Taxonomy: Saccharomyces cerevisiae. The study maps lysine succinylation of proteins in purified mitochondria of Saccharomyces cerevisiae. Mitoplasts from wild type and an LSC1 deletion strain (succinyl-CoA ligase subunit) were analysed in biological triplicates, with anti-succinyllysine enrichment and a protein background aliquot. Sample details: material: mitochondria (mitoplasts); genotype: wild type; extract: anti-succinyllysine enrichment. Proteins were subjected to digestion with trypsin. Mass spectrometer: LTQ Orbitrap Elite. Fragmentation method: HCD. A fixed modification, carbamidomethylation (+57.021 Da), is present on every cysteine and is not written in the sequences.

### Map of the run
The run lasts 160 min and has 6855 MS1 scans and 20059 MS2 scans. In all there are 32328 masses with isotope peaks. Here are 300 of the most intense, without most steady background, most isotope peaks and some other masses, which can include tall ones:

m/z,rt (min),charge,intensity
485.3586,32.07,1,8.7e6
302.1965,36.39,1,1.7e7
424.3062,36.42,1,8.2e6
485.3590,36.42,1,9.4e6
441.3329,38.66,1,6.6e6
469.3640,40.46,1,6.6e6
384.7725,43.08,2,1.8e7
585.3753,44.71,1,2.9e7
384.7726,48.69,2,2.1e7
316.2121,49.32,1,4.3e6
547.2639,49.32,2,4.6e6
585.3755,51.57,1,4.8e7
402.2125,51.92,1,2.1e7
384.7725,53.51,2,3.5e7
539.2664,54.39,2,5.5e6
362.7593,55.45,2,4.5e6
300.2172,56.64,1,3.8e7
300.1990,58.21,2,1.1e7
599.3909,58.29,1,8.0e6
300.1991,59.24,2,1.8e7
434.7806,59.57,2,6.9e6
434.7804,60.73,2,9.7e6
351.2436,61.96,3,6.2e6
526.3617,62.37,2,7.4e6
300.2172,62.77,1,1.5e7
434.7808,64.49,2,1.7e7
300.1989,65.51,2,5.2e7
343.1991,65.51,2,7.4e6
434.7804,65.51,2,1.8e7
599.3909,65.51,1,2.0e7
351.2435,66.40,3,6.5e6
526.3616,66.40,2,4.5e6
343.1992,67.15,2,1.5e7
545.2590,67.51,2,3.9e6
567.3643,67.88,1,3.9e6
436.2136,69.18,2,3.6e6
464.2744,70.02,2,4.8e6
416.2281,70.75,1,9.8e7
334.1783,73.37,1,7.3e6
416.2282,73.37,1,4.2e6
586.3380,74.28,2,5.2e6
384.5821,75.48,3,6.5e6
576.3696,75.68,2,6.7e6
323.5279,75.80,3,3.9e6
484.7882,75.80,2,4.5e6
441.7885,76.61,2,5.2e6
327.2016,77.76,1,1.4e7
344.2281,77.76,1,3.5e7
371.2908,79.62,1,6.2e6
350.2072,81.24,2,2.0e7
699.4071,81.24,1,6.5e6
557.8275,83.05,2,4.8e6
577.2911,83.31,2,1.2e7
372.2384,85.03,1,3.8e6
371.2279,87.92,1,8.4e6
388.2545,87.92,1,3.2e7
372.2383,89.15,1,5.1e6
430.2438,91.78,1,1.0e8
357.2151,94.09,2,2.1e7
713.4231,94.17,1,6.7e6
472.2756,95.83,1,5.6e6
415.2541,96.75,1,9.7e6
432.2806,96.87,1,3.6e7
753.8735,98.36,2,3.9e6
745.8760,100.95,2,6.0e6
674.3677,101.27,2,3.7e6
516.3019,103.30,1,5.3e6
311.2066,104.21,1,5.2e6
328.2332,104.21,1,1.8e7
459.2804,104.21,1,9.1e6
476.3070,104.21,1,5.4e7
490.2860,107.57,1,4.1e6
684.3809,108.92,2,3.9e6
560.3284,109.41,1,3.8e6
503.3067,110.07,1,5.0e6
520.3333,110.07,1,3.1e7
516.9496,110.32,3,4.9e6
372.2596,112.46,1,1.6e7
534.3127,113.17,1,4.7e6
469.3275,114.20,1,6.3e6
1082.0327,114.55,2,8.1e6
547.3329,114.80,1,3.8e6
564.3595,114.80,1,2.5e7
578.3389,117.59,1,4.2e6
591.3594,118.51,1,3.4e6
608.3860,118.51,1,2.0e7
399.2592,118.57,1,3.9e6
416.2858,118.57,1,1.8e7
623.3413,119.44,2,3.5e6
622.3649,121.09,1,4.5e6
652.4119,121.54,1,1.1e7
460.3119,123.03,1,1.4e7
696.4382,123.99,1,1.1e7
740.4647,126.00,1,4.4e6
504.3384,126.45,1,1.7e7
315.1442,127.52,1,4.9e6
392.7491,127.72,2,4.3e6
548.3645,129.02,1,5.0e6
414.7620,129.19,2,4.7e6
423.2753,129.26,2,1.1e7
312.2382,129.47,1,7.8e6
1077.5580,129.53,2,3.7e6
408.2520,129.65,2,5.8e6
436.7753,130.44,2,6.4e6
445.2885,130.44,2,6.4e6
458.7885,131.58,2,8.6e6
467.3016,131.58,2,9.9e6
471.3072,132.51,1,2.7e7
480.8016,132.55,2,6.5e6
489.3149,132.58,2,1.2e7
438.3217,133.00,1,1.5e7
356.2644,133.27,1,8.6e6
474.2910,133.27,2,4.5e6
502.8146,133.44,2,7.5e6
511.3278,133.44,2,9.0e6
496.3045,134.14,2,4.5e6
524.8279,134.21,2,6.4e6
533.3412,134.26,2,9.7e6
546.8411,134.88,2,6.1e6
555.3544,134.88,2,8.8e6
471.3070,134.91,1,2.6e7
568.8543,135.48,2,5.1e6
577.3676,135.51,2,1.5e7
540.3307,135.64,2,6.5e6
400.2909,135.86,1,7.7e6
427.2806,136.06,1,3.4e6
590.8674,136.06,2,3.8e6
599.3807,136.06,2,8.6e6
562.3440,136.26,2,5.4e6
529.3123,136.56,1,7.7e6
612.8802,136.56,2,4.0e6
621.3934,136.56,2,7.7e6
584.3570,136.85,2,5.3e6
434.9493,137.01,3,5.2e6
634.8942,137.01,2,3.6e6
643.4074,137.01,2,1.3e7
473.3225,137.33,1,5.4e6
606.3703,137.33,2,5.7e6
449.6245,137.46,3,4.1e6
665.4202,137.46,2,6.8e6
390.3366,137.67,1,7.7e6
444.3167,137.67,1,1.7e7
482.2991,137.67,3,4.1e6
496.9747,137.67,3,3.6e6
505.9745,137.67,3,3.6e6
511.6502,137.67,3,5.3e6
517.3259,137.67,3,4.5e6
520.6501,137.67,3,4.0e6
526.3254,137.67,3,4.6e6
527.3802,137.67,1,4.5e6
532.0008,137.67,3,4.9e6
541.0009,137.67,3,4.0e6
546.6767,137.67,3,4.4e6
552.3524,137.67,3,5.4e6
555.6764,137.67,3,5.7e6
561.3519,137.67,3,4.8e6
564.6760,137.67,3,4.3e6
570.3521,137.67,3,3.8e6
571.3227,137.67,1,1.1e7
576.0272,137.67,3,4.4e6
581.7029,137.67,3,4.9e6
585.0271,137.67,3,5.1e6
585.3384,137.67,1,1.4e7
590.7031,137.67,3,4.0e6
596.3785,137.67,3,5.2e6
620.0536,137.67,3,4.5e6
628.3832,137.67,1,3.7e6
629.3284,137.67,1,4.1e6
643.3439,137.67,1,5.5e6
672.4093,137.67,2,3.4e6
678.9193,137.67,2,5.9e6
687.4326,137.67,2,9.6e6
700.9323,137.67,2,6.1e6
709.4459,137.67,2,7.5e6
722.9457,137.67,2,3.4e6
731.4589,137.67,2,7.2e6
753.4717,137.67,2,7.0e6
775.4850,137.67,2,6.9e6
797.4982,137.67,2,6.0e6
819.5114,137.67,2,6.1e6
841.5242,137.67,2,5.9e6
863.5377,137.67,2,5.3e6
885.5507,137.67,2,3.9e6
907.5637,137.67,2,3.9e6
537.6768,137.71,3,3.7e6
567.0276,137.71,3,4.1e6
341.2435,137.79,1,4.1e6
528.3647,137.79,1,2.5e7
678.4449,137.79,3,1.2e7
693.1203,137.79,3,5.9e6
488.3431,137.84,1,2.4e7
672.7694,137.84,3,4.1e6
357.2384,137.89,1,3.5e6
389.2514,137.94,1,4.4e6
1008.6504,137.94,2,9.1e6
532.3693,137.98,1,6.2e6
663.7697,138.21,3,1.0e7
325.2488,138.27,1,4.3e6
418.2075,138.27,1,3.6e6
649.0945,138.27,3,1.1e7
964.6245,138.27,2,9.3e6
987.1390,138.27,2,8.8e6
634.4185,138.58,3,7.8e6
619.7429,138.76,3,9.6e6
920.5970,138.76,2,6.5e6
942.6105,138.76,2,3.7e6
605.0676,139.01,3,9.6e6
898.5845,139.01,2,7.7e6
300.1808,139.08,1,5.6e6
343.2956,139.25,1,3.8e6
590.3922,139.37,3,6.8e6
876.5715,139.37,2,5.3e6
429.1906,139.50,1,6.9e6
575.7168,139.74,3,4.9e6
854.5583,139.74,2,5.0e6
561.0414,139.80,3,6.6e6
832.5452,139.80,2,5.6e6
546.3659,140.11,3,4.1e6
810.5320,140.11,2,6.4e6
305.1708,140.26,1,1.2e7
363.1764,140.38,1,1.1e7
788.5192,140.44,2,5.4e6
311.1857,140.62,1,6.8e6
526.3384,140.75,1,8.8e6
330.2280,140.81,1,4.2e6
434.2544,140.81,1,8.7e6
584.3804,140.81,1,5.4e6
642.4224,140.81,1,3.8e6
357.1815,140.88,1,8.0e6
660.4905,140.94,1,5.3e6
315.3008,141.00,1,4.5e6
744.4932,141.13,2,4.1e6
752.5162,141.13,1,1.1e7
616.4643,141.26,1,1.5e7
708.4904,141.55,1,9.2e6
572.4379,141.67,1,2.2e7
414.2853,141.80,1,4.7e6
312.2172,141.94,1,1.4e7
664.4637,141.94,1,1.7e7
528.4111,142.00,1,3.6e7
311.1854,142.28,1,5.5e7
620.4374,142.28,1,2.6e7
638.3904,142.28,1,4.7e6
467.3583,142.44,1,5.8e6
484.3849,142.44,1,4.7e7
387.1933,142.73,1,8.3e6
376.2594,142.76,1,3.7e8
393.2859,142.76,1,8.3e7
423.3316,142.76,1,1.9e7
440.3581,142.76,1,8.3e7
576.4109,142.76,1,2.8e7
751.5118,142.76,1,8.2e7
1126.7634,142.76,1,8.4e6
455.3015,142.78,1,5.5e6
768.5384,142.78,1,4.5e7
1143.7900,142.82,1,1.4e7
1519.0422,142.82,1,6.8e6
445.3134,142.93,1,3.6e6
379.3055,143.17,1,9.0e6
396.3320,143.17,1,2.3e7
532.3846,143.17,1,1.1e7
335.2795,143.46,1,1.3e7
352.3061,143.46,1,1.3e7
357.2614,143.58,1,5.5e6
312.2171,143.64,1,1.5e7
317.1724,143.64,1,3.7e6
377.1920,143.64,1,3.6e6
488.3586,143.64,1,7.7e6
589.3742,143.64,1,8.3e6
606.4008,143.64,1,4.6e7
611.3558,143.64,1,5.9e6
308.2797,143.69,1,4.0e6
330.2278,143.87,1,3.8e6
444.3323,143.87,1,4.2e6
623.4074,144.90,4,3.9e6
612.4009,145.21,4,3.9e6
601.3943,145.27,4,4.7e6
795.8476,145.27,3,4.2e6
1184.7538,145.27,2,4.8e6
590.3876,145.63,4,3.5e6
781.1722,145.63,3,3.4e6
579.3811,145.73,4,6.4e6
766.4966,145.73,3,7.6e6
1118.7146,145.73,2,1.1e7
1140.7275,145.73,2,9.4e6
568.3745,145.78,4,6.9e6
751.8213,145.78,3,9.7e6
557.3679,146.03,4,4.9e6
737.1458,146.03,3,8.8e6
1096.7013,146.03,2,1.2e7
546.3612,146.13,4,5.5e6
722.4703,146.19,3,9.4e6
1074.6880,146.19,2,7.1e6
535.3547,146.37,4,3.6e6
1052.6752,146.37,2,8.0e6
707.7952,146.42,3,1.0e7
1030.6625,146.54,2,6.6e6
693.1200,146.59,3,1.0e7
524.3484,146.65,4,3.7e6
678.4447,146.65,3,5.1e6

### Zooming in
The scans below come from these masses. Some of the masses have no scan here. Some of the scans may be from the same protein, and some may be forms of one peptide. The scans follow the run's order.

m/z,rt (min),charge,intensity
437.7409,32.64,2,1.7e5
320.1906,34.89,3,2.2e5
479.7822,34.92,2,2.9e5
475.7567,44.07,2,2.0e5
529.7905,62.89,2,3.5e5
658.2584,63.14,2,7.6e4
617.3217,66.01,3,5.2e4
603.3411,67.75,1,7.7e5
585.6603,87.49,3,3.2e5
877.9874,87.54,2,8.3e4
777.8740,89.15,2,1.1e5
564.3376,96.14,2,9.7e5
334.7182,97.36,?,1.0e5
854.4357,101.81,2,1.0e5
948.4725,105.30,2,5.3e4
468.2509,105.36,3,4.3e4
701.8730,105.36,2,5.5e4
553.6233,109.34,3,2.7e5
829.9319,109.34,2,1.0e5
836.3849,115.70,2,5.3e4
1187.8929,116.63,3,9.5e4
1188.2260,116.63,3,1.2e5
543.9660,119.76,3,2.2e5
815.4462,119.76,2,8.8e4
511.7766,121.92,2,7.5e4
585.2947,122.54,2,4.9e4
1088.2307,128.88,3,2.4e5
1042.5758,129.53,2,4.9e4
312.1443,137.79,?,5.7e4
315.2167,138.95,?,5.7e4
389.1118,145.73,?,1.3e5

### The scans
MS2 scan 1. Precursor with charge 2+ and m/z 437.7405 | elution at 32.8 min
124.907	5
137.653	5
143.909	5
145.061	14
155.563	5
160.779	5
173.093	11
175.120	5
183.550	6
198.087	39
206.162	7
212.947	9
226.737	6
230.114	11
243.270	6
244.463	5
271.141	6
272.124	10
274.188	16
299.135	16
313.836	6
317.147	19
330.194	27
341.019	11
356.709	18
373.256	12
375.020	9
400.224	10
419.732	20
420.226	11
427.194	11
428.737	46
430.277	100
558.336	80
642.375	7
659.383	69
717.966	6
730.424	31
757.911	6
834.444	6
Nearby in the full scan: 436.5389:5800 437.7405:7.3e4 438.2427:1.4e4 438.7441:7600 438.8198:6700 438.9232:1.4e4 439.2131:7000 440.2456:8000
Potential peptides:
- GSATQGVVR, probability 0.99
Fragment ions: y1 (175.12), y2 (274.19), y3 (373.26), y4 (430.28), y5 (558.34), y6 (659.38), y6 2+ (330.19), y7 (730.42), b2 (145.06), b4 (317.15), y7-H2O 2+ (356.71), y8-H2O 2+ (400.22), b3-H2O (198.09), b4-H2O (299.14), b5-H2O (427.19), prec-H2O 2+ (428.74), int(AT) (173.09), int(TQ) (230.11)

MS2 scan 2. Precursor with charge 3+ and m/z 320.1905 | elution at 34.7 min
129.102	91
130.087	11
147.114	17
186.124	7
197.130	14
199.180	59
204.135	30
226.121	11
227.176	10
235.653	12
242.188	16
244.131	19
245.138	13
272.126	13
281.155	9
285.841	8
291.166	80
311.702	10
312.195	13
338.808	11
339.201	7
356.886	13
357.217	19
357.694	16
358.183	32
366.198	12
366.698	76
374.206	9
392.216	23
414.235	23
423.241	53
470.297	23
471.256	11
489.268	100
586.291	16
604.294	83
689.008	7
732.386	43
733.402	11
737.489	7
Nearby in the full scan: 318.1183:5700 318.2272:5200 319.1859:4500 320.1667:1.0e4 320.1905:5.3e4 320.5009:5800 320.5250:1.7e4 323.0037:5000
Potential peptides:
- LIKDPTSGK, probability 0.99
Fragment ions: y1 (147.11), y2 (204.14), y3 (291.17), y4 (392.22), y5 (489.27), y5 2+ (245.14), y6 (604.29), y7 (732.39), y7 2+ (366.70), y8 2+ (423.24), b2 (227.18), b4 (470.30), b4 2+ (235.65), y1-H2O (129.10), y1-NH3 (130.09), y2-H2O (186.12), y4-H2O (374.21), y5-H2O (471.26), y6-H2O (586.29), y7-H2O 2+ (357.69), y7-NH3 2+ (358.18), y8-H2O 2+ (414.24), a2 (199.18), int(IK) (242.19), int(KD) (244.13)

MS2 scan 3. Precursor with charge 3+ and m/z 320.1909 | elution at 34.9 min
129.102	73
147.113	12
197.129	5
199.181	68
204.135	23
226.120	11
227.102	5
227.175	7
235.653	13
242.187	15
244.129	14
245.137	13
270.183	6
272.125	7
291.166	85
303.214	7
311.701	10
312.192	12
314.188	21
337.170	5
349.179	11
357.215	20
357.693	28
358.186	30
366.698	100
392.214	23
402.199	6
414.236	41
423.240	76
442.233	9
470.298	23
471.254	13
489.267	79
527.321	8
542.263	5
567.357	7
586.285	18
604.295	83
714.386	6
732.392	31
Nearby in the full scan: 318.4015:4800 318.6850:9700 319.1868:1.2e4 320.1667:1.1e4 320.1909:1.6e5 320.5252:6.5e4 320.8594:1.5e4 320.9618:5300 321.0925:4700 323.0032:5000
Same precursor as scan 2 and at about the same time. The peaks in common include scan 2's y3, y4, y5, y5 2+, y6, y7, y7 2+ and y8 2+.
Potential peptides:
- LIKDPTSGK, probability 0.99
Fragment ions: y1 (147.11), y2 (204.14), y3 (291.17), y4 (392.21), y5 (489.27), y5 2+ (245.14), y6 (604.30), y7 (732.39), y7 2+ (366.70), y8 2+ (423.24), b2 (227.18), b4 (470.30), b4 2+ (235.65), b5 (567.36), y1-H2O (129.10), y5-H2O (471.25), y6-H2O (586.29), y7-H2O (714.39), y7-H2O 2+ (357.69), y7-NH3 2+ (358.19), y8-H2O 2+ (414.24), a2 (199.18), prec-H2O 3+ (314.19), int(IK) (242.19), int(KD) (244.13), int(IKD) (357.22), int(KDPT) (442.23)

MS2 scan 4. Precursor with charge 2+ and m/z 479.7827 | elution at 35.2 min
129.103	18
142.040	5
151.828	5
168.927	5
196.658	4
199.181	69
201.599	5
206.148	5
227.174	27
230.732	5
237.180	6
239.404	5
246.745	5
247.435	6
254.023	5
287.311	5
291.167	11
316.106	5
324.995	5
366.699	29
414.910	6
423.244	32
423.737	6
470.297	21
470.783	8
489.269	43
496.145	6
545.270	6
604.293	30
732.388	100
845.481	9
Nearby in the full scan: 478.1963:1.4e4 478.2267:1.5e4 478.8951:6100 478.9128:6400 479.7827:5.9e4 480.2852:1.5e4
Same neutral mass as scan 3, in a different charge state and at about the same time. The peaks in common include that scan's b2, b4, y3, y5, y6, y7, y7 2+ and y8 2+.
Potential peptides:
- LIKDPTSGK, probability 0.99
Fragment ions: y3 (291.17), y5 (489.27), y6 (604.29), y7 (732.39), y7 2+ (366.70), y8 (845.48), y8 2+ (423.24), b2 (227.17), b4 (470.30), y1-H2O (129.10), a2 (199.18), prec-H2O 2+ (470.78)

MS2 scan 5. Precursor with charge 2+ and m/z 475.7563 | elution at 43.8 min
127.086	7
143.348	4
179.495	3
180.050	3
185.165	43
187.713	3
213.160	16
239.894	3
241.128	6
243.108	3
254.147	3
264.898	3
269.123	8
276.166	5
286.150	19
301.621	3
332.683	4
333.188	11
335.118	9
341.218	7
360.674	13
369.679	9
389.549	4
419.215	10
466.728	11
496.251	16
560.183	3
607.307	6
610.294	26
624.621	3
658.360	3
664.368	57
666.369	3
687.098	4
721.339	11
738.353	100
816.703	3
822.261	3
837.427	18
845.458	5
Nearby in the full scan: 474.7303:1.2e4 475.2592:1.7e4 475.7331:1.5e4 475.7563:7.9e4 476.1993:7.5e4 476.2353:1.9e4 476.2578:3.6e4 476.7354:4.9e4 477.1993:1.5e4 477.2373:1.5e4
Potential peptides:
- LVQNYGTR, probability 0.99
Fragment ions: y2 (276.17), y3 (333.19), y4 (496.25), y5 (610.29), y6 (738.35), y6 2+ (369.68), y7 (837.43), y7 2+ (419.22), b2 (213.16), b3 (341.22), y6-H2O 2+ (360.67), a2 (185.17), int(QN) (243.11)

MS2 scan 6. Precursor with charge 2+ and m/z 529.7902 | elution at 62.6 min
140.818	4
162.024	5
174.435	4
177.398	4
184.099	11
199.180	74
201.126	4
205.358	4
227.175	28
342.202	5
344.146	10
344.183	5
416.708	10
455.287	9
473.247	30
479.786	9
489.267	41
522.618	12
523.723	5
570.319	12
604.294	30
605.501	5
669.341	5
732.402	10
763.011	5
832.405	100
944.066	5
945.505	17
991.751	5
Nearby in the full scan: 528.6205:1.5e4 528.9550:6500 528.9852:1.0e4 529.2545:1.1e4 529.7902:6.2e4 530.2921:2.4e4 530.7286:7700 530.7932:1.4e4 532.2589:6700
Against scan 3, this peptide measures about 100.01 Da heavier. Shared peaks include that scan's b2, y5 and y6. Moved by the same mass, divided by the ion's charge: that scan's b4 to 570.32, y7 to 832.41, y7 2+ to 416.71, y8 2+ to 473.25.
Potential peptides:
- LIK(+100.02)DPTSGK, probability 0.99
Fragment ions: y5 (489.27), y6 (604.29), y7 (832.41), y7 2+ (416.71), y8 2+ (473.25), b2 (227.18), b3 (455.29), b4 (570.32), a2 (199.18), int(IK(+100.02)) (342.20), int(K(+100.02)D) (344.15)

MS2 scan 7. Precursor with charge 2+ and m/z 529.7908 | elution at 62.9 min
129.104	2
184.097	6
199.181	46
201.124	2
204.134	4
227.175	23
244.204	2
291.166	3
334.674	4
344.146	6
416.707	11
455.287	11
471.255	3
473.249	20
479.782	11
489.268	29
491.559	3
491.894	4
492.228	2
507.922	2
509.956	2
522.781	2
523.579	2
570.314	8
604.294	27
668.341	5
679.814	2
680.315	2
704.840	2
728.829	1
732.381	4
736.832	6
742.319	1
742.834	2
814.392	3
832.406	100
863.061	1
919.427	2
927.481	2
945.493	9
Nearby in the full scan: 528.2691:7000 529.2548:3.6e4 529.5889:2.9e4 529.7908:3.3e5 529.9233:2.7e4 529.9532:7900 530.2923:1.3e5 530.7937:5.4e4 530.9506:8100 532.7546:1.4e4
Same precursor as scan 6 and at about the same time. Shared peaks include that scan's b2, b3, b4, y5, y6, y7, y7 2+ and y8 2+.
Potential peptides:
- LIK(+100.02)DPTSGK, probability 0.99
Fragment ions: y2 (204.13), y3 (291.17), y5 (489.27), y6 (604.29), y7 (832.41), y7 2+ (416.71), y8 (945.49), y8 2+ (473.25), b2 (227.18), b3 (455.29), b4 (570.31), y1-H2O (129.10), y5-H2O (471.26), y7-H2O (814.39), y8-H2O (927.48), a2 (199.18), int(K(+100.02)D) (344.15)

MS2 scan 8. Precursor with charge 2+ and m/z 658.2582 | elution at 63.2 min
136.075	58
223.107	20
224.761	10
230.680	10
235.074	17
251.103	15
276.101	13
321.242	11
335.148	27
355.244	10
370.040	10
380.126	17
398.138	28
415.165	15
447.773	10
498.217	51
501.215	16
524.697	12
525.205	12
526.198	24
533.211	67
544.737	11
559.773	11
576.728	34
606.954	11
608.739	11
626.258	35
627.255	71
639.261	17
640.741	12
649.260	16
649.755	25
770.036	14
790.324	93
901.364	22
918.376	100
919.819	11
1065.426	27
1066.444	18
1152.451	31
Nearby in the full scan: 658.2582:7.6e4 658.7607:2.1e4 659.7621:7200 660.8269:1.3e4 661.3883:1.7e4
Potential peptides:
- YSM(+15.99)QYEYCR, probability 0.99
Fragment ions: y2 (335.15), y3 (498.22), y4 (627.26), y5 (790.32), y6 (918.38), y7 (1065.43), y7 2+ (533.21), y8 (1152.45), y8 2+ (576.73), b2 (251.10), b3 (398.14), b4 (526.20), y6-NH3 (901.36), y7-CH4SO 2+ (501.22), y7-NH3 2+ (524.70), b3-H2O (380.13), a2 (223.11), prec-CH4SO 2+ (626.26), prec-H2O 2+ (649.26), prec-NH3 2+ (649.76), int(SM(+15.99)) (235.07), int(M(+15.99)Q) (276.10), Y immonium (136.08)

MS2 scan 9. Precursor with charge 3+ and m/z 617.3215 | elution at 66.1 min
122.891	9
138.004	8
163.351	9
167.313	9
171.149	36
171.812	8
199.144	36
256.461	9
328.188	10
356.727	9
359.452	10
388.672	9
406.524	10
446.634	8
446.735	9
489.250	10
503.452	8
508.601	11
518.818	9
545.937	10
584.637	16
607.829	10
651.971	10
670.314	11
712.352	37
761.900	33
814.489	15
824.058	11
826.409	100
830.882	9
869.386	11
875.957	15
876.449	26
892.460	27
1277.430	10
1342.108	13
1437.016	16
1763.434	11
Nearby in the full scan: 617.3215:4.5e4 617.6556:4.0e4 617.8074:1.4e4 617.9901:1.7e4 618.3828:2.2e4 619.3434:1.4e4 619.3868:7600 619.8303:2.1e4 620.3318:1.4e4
Potential peptides:
- VVEVGGFHNLKPCHTR, probability 0.90
Fragment ions: y5 (670.31), y12 2+ (712.35), y13 2+ (761.90), y14 2+ (826.41), y15 2+ (875.96), b2 (199.14), b3 (328.19), a2 (171.15)

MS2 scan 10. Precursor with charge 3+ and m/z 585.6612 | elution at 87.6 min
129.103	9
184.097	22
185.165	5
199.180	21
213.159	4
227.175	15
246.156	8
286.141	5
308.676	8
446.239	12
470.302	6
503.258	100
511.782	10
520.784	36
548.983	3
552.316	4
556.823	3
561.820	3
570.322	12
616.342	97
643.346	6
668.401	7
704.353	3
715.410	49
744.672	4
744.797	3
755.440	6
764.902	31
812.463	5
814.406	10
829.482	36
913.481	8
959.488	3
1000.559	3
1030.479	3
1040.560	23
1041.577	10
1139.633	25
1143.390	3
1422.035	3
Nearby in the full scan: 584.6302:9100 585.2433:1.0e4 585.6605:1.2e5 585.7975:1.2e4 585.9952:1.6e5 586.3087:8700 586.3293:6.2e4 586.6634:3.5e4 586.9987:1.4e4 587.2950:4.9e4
Relative to scan 3, the neutral mass is about 796.41 Da heavier. Shared peaks include scan 3's b2 and b4. Moved by the same mass, divided by the ion's charge: that scan's y2 to 1000.56 (y9 here), y5 2+ to 643.35 (y12 2+ here), y7 2+ to 764.90 (y14 2+ here).
Potential peptides:
- LIKDPTSGK(+100.02)VIGAEAR, probability 0.99
Fragment ions: y2 (246.16), y4 (446.24), y5 (503.26), y6 (616.34), y6 2+ (308.68), y7 (715.41), y9 (1000.56), y12 2+ (643.35), y14 2+ (764.90), b2 (227.18), b4 (470.30), b6 (668.40), b7 (755.44), b8 (812.46), b9 (1040.56), b9 2+ (520.78), b10 (1139.63), b10 2+ (570.32), b9-H2O 2+ (511.78), a2 (199.18), int(VI-CO) (185.17), int(VI) (213.16), int(GK(+100.02)) (286.14)

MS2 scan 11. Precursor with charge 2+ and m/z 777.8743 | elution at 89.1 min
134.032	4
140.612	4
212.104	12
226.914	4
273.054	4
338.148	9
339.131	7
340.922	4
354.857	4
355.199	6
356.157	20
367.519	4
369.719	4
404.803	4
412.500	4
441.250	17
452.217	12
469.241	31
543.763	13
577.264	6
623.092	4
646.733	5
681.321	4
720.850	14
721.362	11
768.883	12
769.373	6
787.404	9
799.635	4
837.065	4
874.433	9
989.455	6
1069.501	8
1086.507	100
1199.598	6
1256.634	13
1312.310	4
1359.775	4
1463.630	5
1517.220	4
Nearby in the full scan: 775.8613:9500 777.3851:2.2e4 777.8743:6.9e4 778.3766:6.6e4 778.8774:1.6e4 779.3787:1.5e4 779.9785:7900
Potential peptides:
- NPSGLPDSPLNDNSK, probability 0.99
Fragment ions: y5 (577.26), y7 (787.40), y8 (874.43), y9 (989.46), y10 (1086.51), y10 2+ (543.76), y11 (1199.60), y12 (1256.63), y14 2+ (720.85), b2 (212.10), b4 (356.16), b5 (469.24), b7 (681.32), y10-NH3 (1069.50), b4-H2O (338.15), b4-NH3 (339.13), b5-NH3 (452.22), a5 (441.25), prec-NH3 2+ (769.37), int(PSGL) (355.20)

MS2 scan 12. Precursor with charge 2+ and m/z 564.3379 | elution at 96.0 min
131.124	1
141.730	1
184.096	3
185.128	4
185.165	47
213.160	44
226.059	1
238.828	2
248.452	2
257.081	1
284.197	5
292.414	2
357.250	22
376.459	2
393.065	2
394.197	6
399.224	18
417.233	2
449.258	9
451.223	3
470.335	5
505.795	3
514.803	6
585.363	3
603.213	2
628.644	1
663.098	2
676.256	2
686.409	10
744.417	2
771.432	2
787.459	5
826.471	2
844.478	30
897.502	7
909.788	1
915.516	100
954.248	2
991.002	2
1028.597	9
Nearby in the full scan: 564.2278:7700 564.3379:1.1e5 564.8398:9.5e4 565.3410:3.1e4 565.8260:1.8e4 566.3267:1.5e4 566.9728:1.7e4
Potential peptides:
- VLAGTTDIPLK, probability 0.99
Fragment ions: y3 (357.25), y4 (470.34), y5 (585.36), y6 (686.41), y7 (787.46), y8 (844.48), y9 (915.52), y10 (1028.60), y10 2+ (514.80), b2 (213.16), b3 (284.20), b8 (771.43), y8-H2O (826.47), y9-H2O (897.50), y9-H2O 2+ (449.26), y10-H2O 2+ (505.80), a2 (185.17), int(LA) (185.13)

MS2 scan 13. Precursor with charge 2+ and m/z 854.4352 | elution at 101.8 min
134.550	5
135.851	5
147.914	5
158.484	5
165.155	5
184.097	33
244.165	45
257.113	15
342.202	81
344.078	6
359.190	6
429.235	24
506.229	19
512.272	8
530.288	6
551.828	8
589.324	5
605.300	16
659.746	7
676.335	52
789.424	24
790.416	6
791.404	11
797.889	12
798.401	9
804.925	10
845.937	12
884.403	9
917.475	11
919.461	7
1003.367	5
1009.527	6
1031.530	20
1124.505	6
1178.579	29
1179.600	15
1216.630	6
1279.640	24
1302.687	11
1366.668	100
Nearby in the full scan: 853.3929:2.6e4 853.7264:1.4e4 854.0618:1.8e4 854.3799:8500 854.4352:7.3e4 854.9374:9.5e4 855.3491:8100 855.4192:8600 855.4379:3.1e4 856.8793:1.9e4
Potential peptides:
- IK(+100.02)STFNQIAVM(+15.99)DPK, probability 0.99
Fragment ions: y2 (244.17), y3 (359.19), y4 (506.23), y5 (605.30), y6 (676.34), y7 (789.42), y8 (917.48), y9 (1031.53), y10 (1178.58), y11 (1279.64), y12 (1366.67), y13 2+ (797.89), b2 (342.20), b3 (429.24), b4 (530.29), b6 (791.40), b7 (919.46), b4-H2O (512.27), prec-NH3 2+ (845.94)

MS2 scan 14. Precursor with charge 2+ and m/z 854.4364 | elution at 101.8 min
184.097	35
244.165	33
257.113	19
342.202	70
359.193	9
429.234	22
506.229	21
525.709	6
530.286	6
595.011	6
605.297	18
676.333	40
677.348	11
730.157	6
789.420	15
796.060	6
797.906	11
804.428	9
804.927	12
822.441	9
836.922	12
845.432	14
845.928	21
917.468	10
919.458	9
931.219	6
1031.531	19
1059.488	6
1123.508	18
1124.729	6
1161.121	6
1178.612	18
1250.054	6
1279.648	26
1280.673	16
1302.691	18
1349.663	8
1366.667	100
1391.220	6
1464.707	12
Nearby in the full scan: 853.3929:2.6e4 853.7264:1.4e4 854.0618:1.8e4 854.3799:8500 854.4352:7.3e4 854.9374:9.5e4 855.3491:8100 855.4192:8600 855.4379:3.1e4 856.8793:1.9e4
Same precursor as scan 13 and at about the same time. Recurring here: scan 13's y5, y6, y7, y8, y9, y11, y12 and y13 2+.
Potential peptides:
- IK(+100.02)STFNQIAVM(+15.99)DPK, probability 0.99
Fragment ions: y2 (244.17), y3 (359.19), y4 (506.23), y5 (605.30), y6 (676.33), y7 (789.42), y8 (917.47), y9 (1031.53), y11 (1279.65), y12 (1366.67), y13 2+ (797.91), b2 (342.20), b3 (429.23), b4 (530.29), b5 (677.35), b7 (919.46), b11 (1349.66), b12 (1464.71), prec-CH4SO 2+ (822.44), prec-H2O 2+ (845.43), prec-NH3 2+ (845.93)

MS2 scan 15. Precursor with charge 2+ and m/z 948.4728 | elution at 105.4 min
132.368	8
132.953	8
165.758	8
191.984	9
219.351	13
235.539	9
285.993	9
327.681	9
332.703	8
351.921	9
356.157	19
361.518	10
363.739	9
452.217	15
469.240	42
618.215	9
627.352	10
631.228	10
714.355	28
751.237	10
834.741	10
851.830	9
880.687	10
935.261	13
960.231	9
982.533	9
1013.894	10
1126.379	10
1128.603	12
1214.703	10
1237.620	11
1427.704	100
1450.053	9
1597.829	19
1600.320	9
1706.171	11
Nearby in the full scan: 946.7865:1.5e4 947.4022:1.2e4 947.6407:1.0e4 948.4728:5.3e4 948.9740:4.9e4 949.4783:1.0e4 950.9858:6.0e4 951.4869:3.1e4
Relative to scan 11, the neutral mass is about 341.20 Da heavier. Recurring here: that scan's b4 and b5. Shifted by that mass, divided by the ion's charge: scan 11's y7 to 1128.60 (y9 here), y10 to 1427.70 (y12 here), y10 2+ to 714.36 (y12 2+ here), y12 to 1597.83 (y14 here).
Potential peptides:
- NPSGLPDSPLNDNSK(+100.02)IK, probability 0.70
- NPSGLPDSPLNDNSKIK(+100.02), probability 0.20
The doubt is over which residue is modified.
Fragment ions for the first candidate: y9 (1128.60), y12 (1427.70), y12 2+ (714.36), y14 (1597.83), b4 (356.16), b5 (469.24), b5-NH3 (452.22)

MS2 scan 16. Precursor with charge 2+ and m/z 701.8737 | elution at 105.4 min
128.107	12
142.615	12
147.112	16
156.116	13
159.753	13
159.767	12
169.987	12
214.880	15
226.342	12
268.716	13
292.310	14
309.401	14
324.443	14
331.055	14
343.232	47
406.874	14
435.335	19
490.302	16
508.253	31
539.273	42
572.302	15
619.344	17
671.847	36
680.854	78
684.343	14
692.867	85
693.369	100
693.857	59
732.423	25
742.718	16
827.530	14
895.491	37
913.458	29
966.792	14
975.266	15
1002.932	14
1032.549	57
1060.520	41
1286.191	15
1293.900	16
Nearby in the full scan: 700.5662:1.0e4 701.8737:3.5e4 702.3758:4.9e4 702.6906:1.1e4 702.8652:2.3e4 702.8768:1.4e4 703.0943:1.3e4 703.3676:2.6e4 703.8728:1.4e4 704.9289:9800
Potential peptides:
- ELQHYIEFPVK, probability 0.99
Fragment ions: y1 (147.11), y3 (343.23), y4 (490.30), y5 (619.34), y6 (732.42), y7 (895.49), y8 (1032.55), b4 (508.25), b8 (1060.52), y9-NH3 2+ (572.30), prec-H2O 2+ (692.87), prec-H2O 2+ iso1 (693.37)

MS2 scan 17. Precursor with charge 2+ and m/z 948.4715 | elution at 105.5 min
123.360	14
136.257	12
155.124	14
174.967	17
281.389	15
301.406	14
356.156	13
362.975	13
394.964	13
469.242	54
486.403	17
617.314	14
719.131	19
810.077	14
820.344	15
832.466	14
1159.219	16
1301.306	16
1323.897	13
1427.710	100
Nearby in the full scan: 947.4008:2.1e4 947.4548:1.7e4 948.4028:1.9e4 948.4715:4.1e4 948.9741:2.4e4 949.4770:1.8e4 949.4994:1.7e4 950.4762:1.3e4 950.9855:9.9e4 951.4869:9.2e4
Relative to scan 11, the neutral mass is about 341.19 Da heavier. The peaks in common include scan 11's b4 and b5. Moved by the same mass: scan 11's y10 to 1427.71 (y12 here).
Potential peptides:
- NPSGLPDSPLNDNSK(+100.02)IK, probability 0.55
- NPSGLPDSPLNDNSKIK(+100.02), probability 0.05
The doubt is over which residue is modified.
Fragment ions for the first candidate: y12 (1427.71), b4 (356.16), b5 (469.24)

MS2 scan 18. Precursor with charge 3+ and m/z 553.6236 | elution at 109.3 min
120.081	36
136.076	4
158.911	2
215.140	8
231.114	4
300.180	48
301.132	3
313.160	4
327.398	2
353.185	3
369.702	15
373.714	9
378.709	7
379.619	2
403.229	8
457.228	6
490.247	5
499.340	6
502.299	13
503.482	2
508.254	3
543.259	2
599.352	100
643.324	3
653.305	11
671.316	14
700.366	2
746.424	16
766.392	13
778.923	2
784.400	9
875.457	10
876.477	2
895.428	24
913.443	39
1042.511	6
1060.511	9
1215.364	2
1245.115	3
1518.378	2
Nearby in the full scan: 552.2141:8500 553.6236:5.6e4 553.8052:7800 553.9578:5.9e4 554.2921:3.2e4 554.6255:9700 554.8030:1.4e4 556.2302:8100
Compared with scan 16, the neutral mass is about 256.12 Da heavier. The peaks in common include scan 16's b4 and b8. Moved by the same mass: that scan's y1 to 403.23 (y2 here), y3 to 599.35 (y4 here), y4 to 746.42 (y5 here), y5 to 875.46 (y6 here).
Potential peptides:
- ELQHYIEFPVK(+100.02)R, probability 0.99
Fragment ions: y2 (403.23), y3 (502.30), y4 (599.35), y4 2+ (300.18), y5 (746.42), y5 2+ (373.71), y6 (875.46), b4 (508.25), b5 (671.32), b6 (784.40), b7 (913.44), b7 2+ (457.23), b8 (1060.51), b3-H2O (353.19), b4-H2O (490.25), b5-H2O (653.31), b6-H2O (766.39), b7-H2O (895.43), a2 (215.14), a5 (643.32), int(HY) (301.13), int(HYIE) (543.26), F immonium (120.08), Y immonium (136.08)

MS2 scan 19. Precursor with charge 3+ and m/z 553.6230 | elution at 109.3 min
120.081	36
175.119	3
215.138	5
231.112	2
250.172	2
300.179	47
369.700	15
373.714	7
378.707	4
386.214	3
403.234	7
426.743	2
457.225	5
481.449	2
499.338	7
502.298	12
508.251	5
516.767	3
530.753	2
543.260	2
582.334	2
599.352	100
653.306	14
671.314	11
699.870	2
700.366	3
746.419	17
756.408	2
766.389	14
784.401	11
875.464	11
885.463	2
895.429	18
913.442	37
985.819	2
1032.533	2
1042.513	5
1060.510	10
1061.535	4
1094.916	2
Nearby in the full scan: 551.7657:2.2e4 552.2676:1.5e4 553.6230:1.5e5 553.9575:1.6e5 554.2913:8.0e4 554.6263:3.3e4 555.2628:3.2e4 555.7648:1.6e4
Same precursor as scan 18 and at about the same time. The peaks in common include scan 18's b8, y2, y3, y4, y4 2+, y5, y5 2+ and y6.
Potential peptides:
- ELQHYIEFPVK(+100.02)R, probability 0.99
Fragment ions: y1 (175.12), y2 (403.23), y3 (502.30), y4 (599.35), y4 2+ (300.18), y5 (746.42), y5 2+ (373.71), y6 (875.46), b4 (508.25), b5 (671.31), b6 (784.40), b7 (913.44), b7 2+ (457.23), b8 (1060.51), y11-H2O 2+ (756.41), b5-H2O (653.31), b6-H2O (766.39), b7-H2O (895.43), a2 (215.14), int(HYIE) (543.26), F immonium (120.08)

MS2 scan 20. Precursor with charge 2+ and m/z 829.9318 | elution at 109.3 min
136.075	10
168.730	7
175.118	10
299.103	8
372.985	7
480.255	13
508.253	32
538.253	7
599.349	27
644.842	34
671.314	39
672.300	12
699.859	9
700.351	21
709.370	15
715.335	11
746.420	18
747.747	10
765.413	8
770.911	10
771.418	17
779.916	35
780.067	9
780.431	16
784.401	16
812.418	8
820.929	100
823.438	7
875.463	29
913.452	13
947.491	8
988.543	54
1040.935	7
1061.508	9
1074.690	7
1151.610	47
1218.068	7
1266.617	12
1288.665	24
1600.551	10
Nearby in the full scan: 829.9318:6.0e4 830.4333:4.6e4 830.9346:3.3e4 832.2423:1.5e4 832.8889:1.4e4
Same neutral mass as scan 18, in a different charge state and at about the same time. Recurring here: that scan's b4, b5, b6, b7, y4, y5 and y6.
Potential peptides:
- ELQHYIEFPVK(+100.02)R, probability 0.99
Fragment ions: y1 (175.12), y4 (599.35), y5 (746.42), y6 (875.46), y7 (988.54), y8 (1151.61), y9 (1288.67), y9 2+ (644.84), y11 2+ (765.41), b4 (508.25), b5 (671.31), b6 (784.40), b7 (913.45), y10-H2O 2+ (699.86), y10-NH3 2+ (700.35), a4 (480.26), prec-H2O 2+ (820.93), Y immonium (136.08)

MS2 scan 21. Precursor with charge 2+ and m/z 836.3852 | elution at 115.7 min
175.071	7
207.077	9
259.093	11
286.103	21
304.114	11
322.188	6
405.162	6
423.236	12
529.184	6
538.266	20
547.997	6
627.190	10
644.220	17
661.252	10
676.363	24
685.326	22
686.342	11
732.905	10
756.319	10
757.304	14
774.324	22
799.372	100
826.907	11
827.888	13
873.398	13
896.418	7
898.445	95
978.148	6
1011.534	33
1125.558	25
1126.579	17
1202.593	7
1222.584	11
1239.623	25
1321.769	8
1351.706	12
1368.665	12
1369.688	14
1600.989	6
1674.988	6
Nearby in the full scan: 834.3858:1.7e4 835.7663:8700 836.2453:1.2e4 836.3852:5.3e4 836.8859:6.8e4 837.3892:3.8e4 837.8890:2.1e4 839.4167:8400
Potential peptides:
- SSEENNLVNFDTFR, probability 0.99
Fragment ions: y2 (322.19), y3 (423.24), y4 (538.27), y5 (685.33), y6 (799.37), y7 (898.45), y8 (1011.53), y9 (1125.56), y10 (1239.62), y11 (1368.67), b2 (175.07), b3 (304.11), b6 (661.25), b7 (774.32), b8 (873.40), y10-NH3 (1222.58), b3-H2O (286.10), b5-H2O (529.18), b6-NH3 (644.22), b7-H2O (756.32), b7-NH3 (757.30), int(EE) (259.09)

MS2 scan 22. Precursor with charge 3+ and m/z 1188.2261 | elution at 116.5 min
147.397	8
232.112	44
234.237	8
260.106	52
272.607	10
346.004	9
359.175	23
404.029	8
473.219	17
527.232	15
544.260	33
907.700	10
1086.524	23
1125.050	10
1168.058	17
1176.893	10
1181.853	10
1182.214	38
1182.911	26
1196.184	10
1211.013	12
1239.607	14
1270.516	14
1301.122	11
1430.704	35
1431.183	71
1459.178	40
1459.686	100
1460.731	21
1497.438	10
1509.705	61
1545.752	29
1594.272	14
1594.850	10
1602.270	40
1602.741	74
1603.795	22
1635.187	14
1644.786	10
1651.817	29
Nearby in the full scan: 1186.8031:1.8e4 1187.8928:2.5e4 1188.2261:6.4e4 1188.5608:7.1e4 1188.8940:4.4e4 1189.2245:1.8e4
Potential peptides:
- CVVNATGPYSDAILQM(+15.99)DRNPSGLPDSPLNDNSK via the M+1 peak, probability 0.60
Fragment ions: y4 2+ (232.11), y10 (1086.52), y27 2+ (1459.18), y28 2+ (1509.71), y30 2+ (1602.27), b2 (260.11), b3 (359.18), b4 (473.22), b5 (544.26), y12-NH3 (1239.61), b5-NH3 (527.23), prec-NH3 3+ (1182.21), y27 2+ iso1 (1459.69)

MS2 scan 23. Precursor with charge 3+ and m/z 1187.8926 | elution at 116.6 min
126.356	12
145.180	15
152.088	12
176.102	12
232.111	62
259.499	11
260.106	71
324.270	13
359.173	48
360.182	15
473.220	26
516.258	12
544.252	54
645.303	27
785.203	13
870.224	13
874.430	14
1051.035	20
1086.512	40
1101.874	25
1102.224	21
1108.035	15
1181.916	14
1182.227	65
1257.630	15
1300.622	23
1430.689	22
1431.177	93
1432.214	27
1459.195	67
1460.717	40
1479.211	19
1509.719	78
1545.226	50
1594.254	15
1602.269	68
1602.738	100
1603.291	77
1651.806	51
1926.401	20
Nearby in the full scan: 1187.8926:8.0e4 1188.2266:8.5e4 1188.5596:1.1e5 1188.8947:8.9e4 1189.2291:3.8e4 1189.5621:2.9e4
Potential peptides:
- CVVNATGPYSDAILQM(+15.99)DRNPSGLPDSPLNDNSK, probability 0.90
Fragment ions: y4 2+ (232.11), y8 (874.43), y10 (1086.51), y24 2+ (1300.62), y26 2+ (1430.69), y27 2+ (1459.20), y28 2+ (1509.72), y29 2+ (1545.23), y30 2+ (1602.27), y31 2+ (1651.81), b2 (260.11), b3 (359.17), b4 (473.22), b5 (544.25), b6 (645.30), a5 (516.26), prec-NH3 3+ (1182.23)

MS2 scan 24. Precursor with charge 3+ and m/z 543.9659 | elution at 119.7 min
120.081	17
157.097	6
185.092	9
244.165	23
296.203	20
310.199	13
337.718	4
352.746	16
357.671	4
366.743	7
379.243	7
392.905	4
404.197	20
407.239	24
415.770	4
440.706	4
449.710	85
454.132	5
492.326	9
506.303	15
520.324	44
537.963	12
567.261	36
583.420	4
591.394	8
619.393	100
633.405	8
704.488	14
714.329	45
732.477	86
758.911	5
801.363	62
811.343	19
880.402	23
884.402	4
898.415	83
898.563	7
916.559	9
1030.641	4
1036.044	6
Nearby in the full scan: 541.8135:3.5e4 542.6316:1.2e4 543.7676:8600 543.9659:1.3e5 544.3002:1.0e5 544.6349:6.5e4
Potential peptides:
- IGVHIVLPSFYCPK, probability 0.99
Fragment ions: y2 (244.17), y3 (404.20), y4 (567.26), y5 (714.33), y5 2+ (357.67), y6 (801.36), y7 (898.42), y7 2+ (449.71), y13 2+ (758.91), b4 (407.24), b5 (520.32), b6 (619.39), b6 2+ (310.20), b7 (732.48), b7 2+ (366.74), b9 (916.56), y7-H2O (880.40), y7-H2O 2+ (440.71), a4 (379.24), a6 (591.39), prec-H2O 3+ (537.96), int(GV) (157.10), int(PS) (185.09), F immonium (120.08)

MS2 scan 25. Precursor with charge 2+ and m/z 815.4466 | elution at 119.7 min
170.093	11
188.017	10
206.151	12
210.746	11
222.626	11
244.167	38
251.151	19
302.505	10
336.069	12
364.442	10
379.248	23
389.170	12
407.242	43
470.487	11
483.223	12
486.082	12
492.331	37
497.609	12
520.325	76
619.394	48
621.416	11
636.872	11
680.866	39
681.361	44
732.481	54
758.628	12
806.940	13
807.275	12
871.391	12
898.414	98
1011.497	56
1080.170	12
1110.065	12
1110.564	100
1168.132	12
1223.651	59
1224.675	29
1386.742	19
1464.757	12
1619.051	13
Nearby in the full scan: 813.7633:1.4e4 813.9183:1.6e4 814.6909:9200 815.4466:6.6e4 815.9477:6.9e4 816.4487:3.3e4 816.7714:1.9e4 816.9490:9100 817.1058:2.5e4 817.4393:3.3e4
Same neutral mass as scan 24, at another charge and at about the same time. The peaks in common include that scan's b4, b5, b6, b7, y2 and y7.
Potential peptides:
- IGVHIVLPSFYCPK, probability 0.90
Fragment ions: y2 (244.17), y7 (898.41), y8 (1011.50), y9 (1110.56), y10 (1223.65), y11 2+ (680.87), b4 (407.24), b5 (520.33), b6 (619.39), b7 (732.48), b12 (1386.74), a4 (379.25), a5 (492.33), prec-NH3 2+ (806.94), int(HI) (251.15), y11 2+ iso1 (681.36)

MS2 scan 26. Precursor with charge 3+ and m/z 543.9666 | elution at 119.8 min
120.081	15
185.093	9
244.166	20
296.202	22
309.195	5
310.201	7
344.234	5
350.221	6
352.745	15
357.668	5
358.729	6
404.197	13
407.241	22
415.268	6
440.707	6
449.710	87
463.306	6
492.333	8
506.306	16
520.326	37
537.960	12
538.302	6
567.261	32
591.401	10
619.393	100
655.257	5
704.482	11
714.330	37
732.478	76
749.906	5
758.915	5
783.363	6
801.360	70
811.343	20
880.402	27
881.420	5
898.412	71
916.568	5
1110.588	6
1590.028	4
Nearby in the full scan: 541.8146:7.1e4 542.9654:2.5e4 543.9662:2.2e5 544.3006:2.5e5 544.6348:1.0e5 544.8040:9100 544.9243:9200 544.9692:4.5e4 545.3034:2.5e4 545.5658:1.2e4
The same neutral mass as scan 25, in a different charge state and at about the same time. The peaks in common include that scan's b4, b5, b6, b7, y2 and y7.
Potential peptides:
- IGVHIVLPSFYCPK, probability 0.99
Fragment ions: y2 (244.17), y3 (404.20), y4 (567.26), y5 (714.33), y5 2+ (357.67), y6 (801.36), y7 (898.41), y7 2+ (449.71), b4 (407.24), b5 (520.33), b6 (619.39), b6 2+ (310.20), b7 (732.48), b8 2+ (415.27), b9 (916.57), y7-H2O (880.40), y7-H2O 2+ (440.71), y13-H2O 2+ (749.91), a5 (492.33), a6 (591.40), a7 (704.48), prec-H2O 3+ (537.96), int(PS) (185.09), int(VHI) (350.22), int(HIVL) (463.31), int(PSFYC) (655.26), F immonium (120.08)

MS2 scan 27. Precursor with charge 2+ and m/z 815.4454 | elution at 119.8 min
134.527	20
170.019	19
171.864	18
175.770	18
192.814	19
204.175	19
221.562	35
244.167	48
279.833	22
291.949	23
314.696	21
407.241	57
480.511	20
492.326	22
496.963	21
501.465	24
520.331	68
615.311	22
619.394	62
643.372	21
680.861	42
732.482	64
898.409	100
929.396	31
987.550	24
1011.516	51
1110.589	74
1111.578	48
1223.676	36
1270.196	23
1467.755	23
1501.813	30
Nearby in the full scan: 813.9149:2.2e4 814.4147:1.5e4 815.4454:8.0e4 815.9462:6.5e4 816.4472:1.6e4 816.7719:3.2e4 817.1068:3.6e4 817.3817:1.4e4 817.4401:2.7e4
Same neutral mass as scan 24, at another charge and at about the same time. The peaks in common include scan 24's b4, b5, b6, b7, y2 and y7.
Potential peptides:
- IGVHIVLPSFYCPK, probability 0.90
Fragment ions: y2 (244.17), y7 (898.41), y8 (1011.52), y11 2+ (680.86), b4 (407.24), b5 (520.33), b6 (619.39), b7 (732.48)

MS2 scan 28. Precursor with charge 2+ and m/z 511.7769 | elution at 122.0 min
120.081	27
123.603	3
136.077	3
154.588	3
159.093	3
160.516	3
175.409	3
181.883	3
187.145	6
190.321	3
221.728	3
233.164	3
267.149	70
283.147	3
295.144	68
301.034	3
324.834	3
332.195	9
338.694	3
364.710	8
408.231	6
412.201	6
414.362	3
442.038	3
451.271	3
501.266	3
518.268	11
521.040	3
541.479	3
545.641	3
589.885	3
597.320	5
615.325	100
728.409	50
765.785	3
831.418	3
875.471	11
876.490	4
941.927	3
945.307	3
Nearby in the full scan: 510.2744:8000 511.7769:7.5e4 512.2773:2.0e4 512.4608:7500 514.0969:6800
Potential peptides:
- FFLPWQGK, probability 0.98
Fragment ions: y3 (332.20), y4 (518.27), y5 (615.33), y6 (728.41), y6 2+ (364.71), y7 (875.47), b2 (295.14), b3 (408.23), a2 (267.15), int(PWQ) (412.20), F immonium (120.08), W immonium (159.09)

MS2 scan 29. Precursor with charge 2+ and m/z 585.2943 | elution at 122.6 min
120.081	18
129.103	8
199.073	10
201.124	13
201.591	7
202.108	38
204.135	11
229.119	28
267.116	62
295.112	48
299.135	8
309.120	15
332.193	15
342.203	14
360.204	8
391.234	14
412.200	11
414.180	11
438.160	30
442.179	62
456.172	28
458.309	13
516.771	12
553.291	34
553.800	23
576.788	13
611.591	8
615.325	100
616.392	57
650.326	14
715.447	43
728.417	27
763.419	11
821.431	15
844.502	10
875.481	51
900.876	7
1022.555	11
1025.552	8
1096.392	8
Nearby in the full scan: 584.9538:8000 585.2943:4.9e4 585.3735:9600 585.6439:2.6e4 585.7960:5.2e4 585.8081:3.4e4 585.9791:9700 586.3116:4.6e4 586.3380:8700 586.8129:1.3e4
Compared with scan 28, the neutral mass is about 147.03 Da heavier. Shared peaks include that scan's y3, y5, y6 and y7. Shifted by that mass: that scan's b2 to 442.18 (b3 here).
Potential peptides:
- M(+15.99)FFLPWQGK, probability 0.99
Fragment ions: y2 (204.14), y3 (332.19), y5 (615.33), y6 (728.42), y7 (875.48), y8 (1022.56), b2 (295.11), b3 (442.18), y1-H2O (129.10), a2 (267.12), a3 (414.18), prec-NH3 2+ (576.79), int(PWQ) (412.20), F immonium (120.08)

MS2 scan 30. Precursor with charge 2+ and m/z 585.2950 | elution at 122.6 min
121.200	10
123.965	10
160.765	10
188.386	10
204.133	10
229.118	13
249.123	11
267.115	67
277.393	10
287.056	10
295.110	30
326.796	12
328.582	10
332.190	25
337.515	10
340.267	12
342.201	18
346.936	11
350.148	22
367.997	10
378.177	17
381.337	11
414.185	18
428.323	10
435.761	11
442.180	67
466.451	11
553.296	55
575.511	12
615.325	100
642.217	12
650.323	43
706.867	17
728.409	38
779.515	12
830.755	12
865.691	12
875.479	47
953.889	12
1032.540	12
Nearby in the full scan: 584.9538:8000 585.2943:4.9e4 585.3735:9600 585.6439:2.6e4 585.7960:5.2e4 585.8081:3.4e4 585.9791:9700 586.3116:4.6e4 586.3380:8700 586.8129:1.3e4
Same precursor as scan 29 and at about the same time. Shared peaks include scan 29's b2, b3, y2, y3, y5, y6 and y7.
Potential peptides:
- M(+15.99)FFLPWQGK, probability 0.99
Fragment ions: y2 (204.13), y3 (332.19), y5 (615.33), y6 (728.41), y7 (875.48), b2 (295.11), b3 (442.18), a2 (267.12), a3 (414.19), prec-CH4SO 2+ (553.30)

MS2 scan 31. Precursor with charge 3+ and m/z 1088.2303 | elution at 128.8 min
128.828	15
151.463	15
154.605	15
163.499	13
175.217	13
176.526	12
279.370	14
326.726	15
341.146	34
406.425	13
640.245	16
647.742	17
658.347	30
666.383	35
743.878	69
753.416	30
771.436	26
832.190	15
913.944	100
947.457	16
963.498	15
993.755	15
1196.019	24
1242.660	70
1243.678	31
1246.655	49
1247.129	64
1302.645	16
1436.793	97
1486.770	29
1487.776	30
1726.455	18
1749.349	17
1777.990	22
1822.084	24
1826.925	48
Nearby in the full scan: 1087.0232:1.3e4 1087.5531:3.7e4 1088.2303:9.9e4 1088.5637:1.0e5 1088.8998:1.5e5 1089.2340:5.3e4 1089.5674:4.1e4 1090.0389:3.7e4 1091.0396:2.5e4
Potential peptides:
- VLAGTTDIPLK(+100.02)QVPENPM(+15.99)PTEADIQDILK, probability 0.60
Fragment ions: y11 (1242.66), y13 (1486.77), y13 2+ (743.88), y16 (1826.93), y16 2+ (913.94), y17 2+ (963.50), y21 2+ (1246.66), b7 (658.35), b8 (771.44), b13 (1436.79), b8-H2O (753.42), int(PEN) (341.15), int(PLK(+100.02)QV) (666.38), y13 iso1 (1487.78)

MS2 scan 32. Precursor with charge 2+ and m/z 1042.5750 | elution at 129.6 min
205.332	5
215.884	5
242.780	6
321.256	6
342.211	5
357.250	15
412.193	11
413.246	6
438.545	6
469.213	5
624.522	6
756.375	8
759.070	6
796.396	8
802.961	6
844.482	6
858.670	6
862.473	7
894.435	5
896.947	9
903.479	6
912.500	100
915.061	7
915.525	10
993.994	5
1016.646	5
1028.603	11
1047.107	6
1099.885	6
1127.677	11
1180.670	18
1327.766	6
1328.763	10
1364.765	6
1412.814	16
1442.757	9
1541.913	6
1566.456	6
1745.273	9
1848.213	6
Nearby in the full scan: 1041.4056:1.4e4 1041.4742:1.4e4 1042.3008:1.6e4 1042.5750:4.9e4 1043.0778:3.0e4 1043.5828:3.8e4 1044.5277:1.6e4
Potential peptides:
- FLPWQGK(+100.02)VLAGTTDIPLK, probability 0.40
Fragment ions: y3 (357.25), y8 (844.48), y9 (915.53), y10 (1028.60), y11 (1127.68), y13 (1412.81), y16 2+ (912.50), y16-H2O 2+ (903.48)

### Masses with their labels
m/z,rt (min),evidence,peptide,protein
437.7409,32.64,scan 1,GSATQGVVR,GUT2
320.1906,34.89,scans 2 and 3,LIKDPTSGK,GUT2
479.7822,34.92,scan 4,LIKDPTSGK,GUT2
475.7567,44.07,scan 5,LVQNYGTR,GUT2
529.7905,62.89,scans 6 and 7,LIK(+100.02)DPTSGK,GUT2
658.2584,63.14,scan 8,YSM(+15.99)QYEYCR,GUT2
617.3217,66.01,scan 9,VVEVGGFHNLKPCHTR,GUT2
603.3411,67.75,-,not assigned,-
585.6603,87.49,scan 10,LIKDPTSGK(+100.02)VIGAEAR,GUT2
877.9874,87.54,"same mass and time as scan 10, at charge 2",LIKDPTSGK(+100.02)VIGAEAR,GUT2
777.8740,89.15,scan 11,NPSGLPDSPLNDNSK,GUT2
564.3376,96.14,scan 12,VLAGTTDIPLK,GUT2
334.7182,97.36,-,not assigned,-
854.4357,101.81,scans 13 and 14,IK(+100.02)STFNQIAVM(+15.99)DPK,GUT2
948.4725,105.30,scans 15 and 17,NPSGLPDSPLNDNSK(+100.02)IK (site uncertain),GUT2
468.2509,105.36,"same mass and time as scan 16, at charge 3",ELQHYIEFPVK,GUT2
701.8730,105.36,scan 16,ELQHYIEFPVK,GUT2
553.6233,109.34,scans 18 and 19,ELQHYIEFPVK(+100.02)R,GUT2
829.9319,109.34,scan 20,ELQHYIEFPVK(+100.02)R,GUT2
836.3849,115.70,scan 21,SSEENNLVNFDTFR,GUT2
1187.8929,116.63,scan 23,CVVNATGPYSDAILQM(+15.99)DRNPSGLPDSPLNDNSK,GUT2
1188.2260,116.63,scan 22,CVVNATGPYSDAILQM(+15.99)DRNPSGLPDSPLNDNSK via the M+1 peak (uncertain),"GUT2, if the peptide is right"
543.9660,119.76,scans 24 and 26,IGVHIVLPSFYCPK,GUT2
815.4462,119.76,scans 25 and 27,IGVHIVLPSFYCPK,GUT2
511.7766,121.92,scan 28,FFLPWQGK,GUT2
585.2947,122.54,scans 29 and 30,M(+15.99)FFLPWQGK,GUT2
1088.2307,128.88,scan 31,VLAGTTDIPLK(+100.02)QVPENPM(+15.99)PTEADIQDILK (uncertain),"GUT2, if the peptide is right"
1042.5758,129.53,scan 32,FLPWQGK(+100.02)VLAGTTDIPLK (only a guess),"GUT2, if the peptide is right"
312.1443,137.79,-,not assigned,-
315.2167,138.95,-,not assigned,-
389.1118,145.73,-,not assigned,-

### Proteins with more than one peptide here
- Scans 1, 2, 3, 4, 5, 6, 7, 8, 9, 10, 11, 12, 13, 14, 15, 16, 18, 19, 20, 21, 23, 24, 25, 26, 27, 28, 29 and 30: 17 peptides of Glycerol-3-phosphate dehydrogenase, mitochondrial (GUT2, P32191). These scans cover residues 250-265, 279-325, 331-344, 359-378, 397-408, 435-443, 476-491, 523-530, 560-573 and 583-591 of its 649 residues. Scans 17, 22, 31 and 32 may belong here too.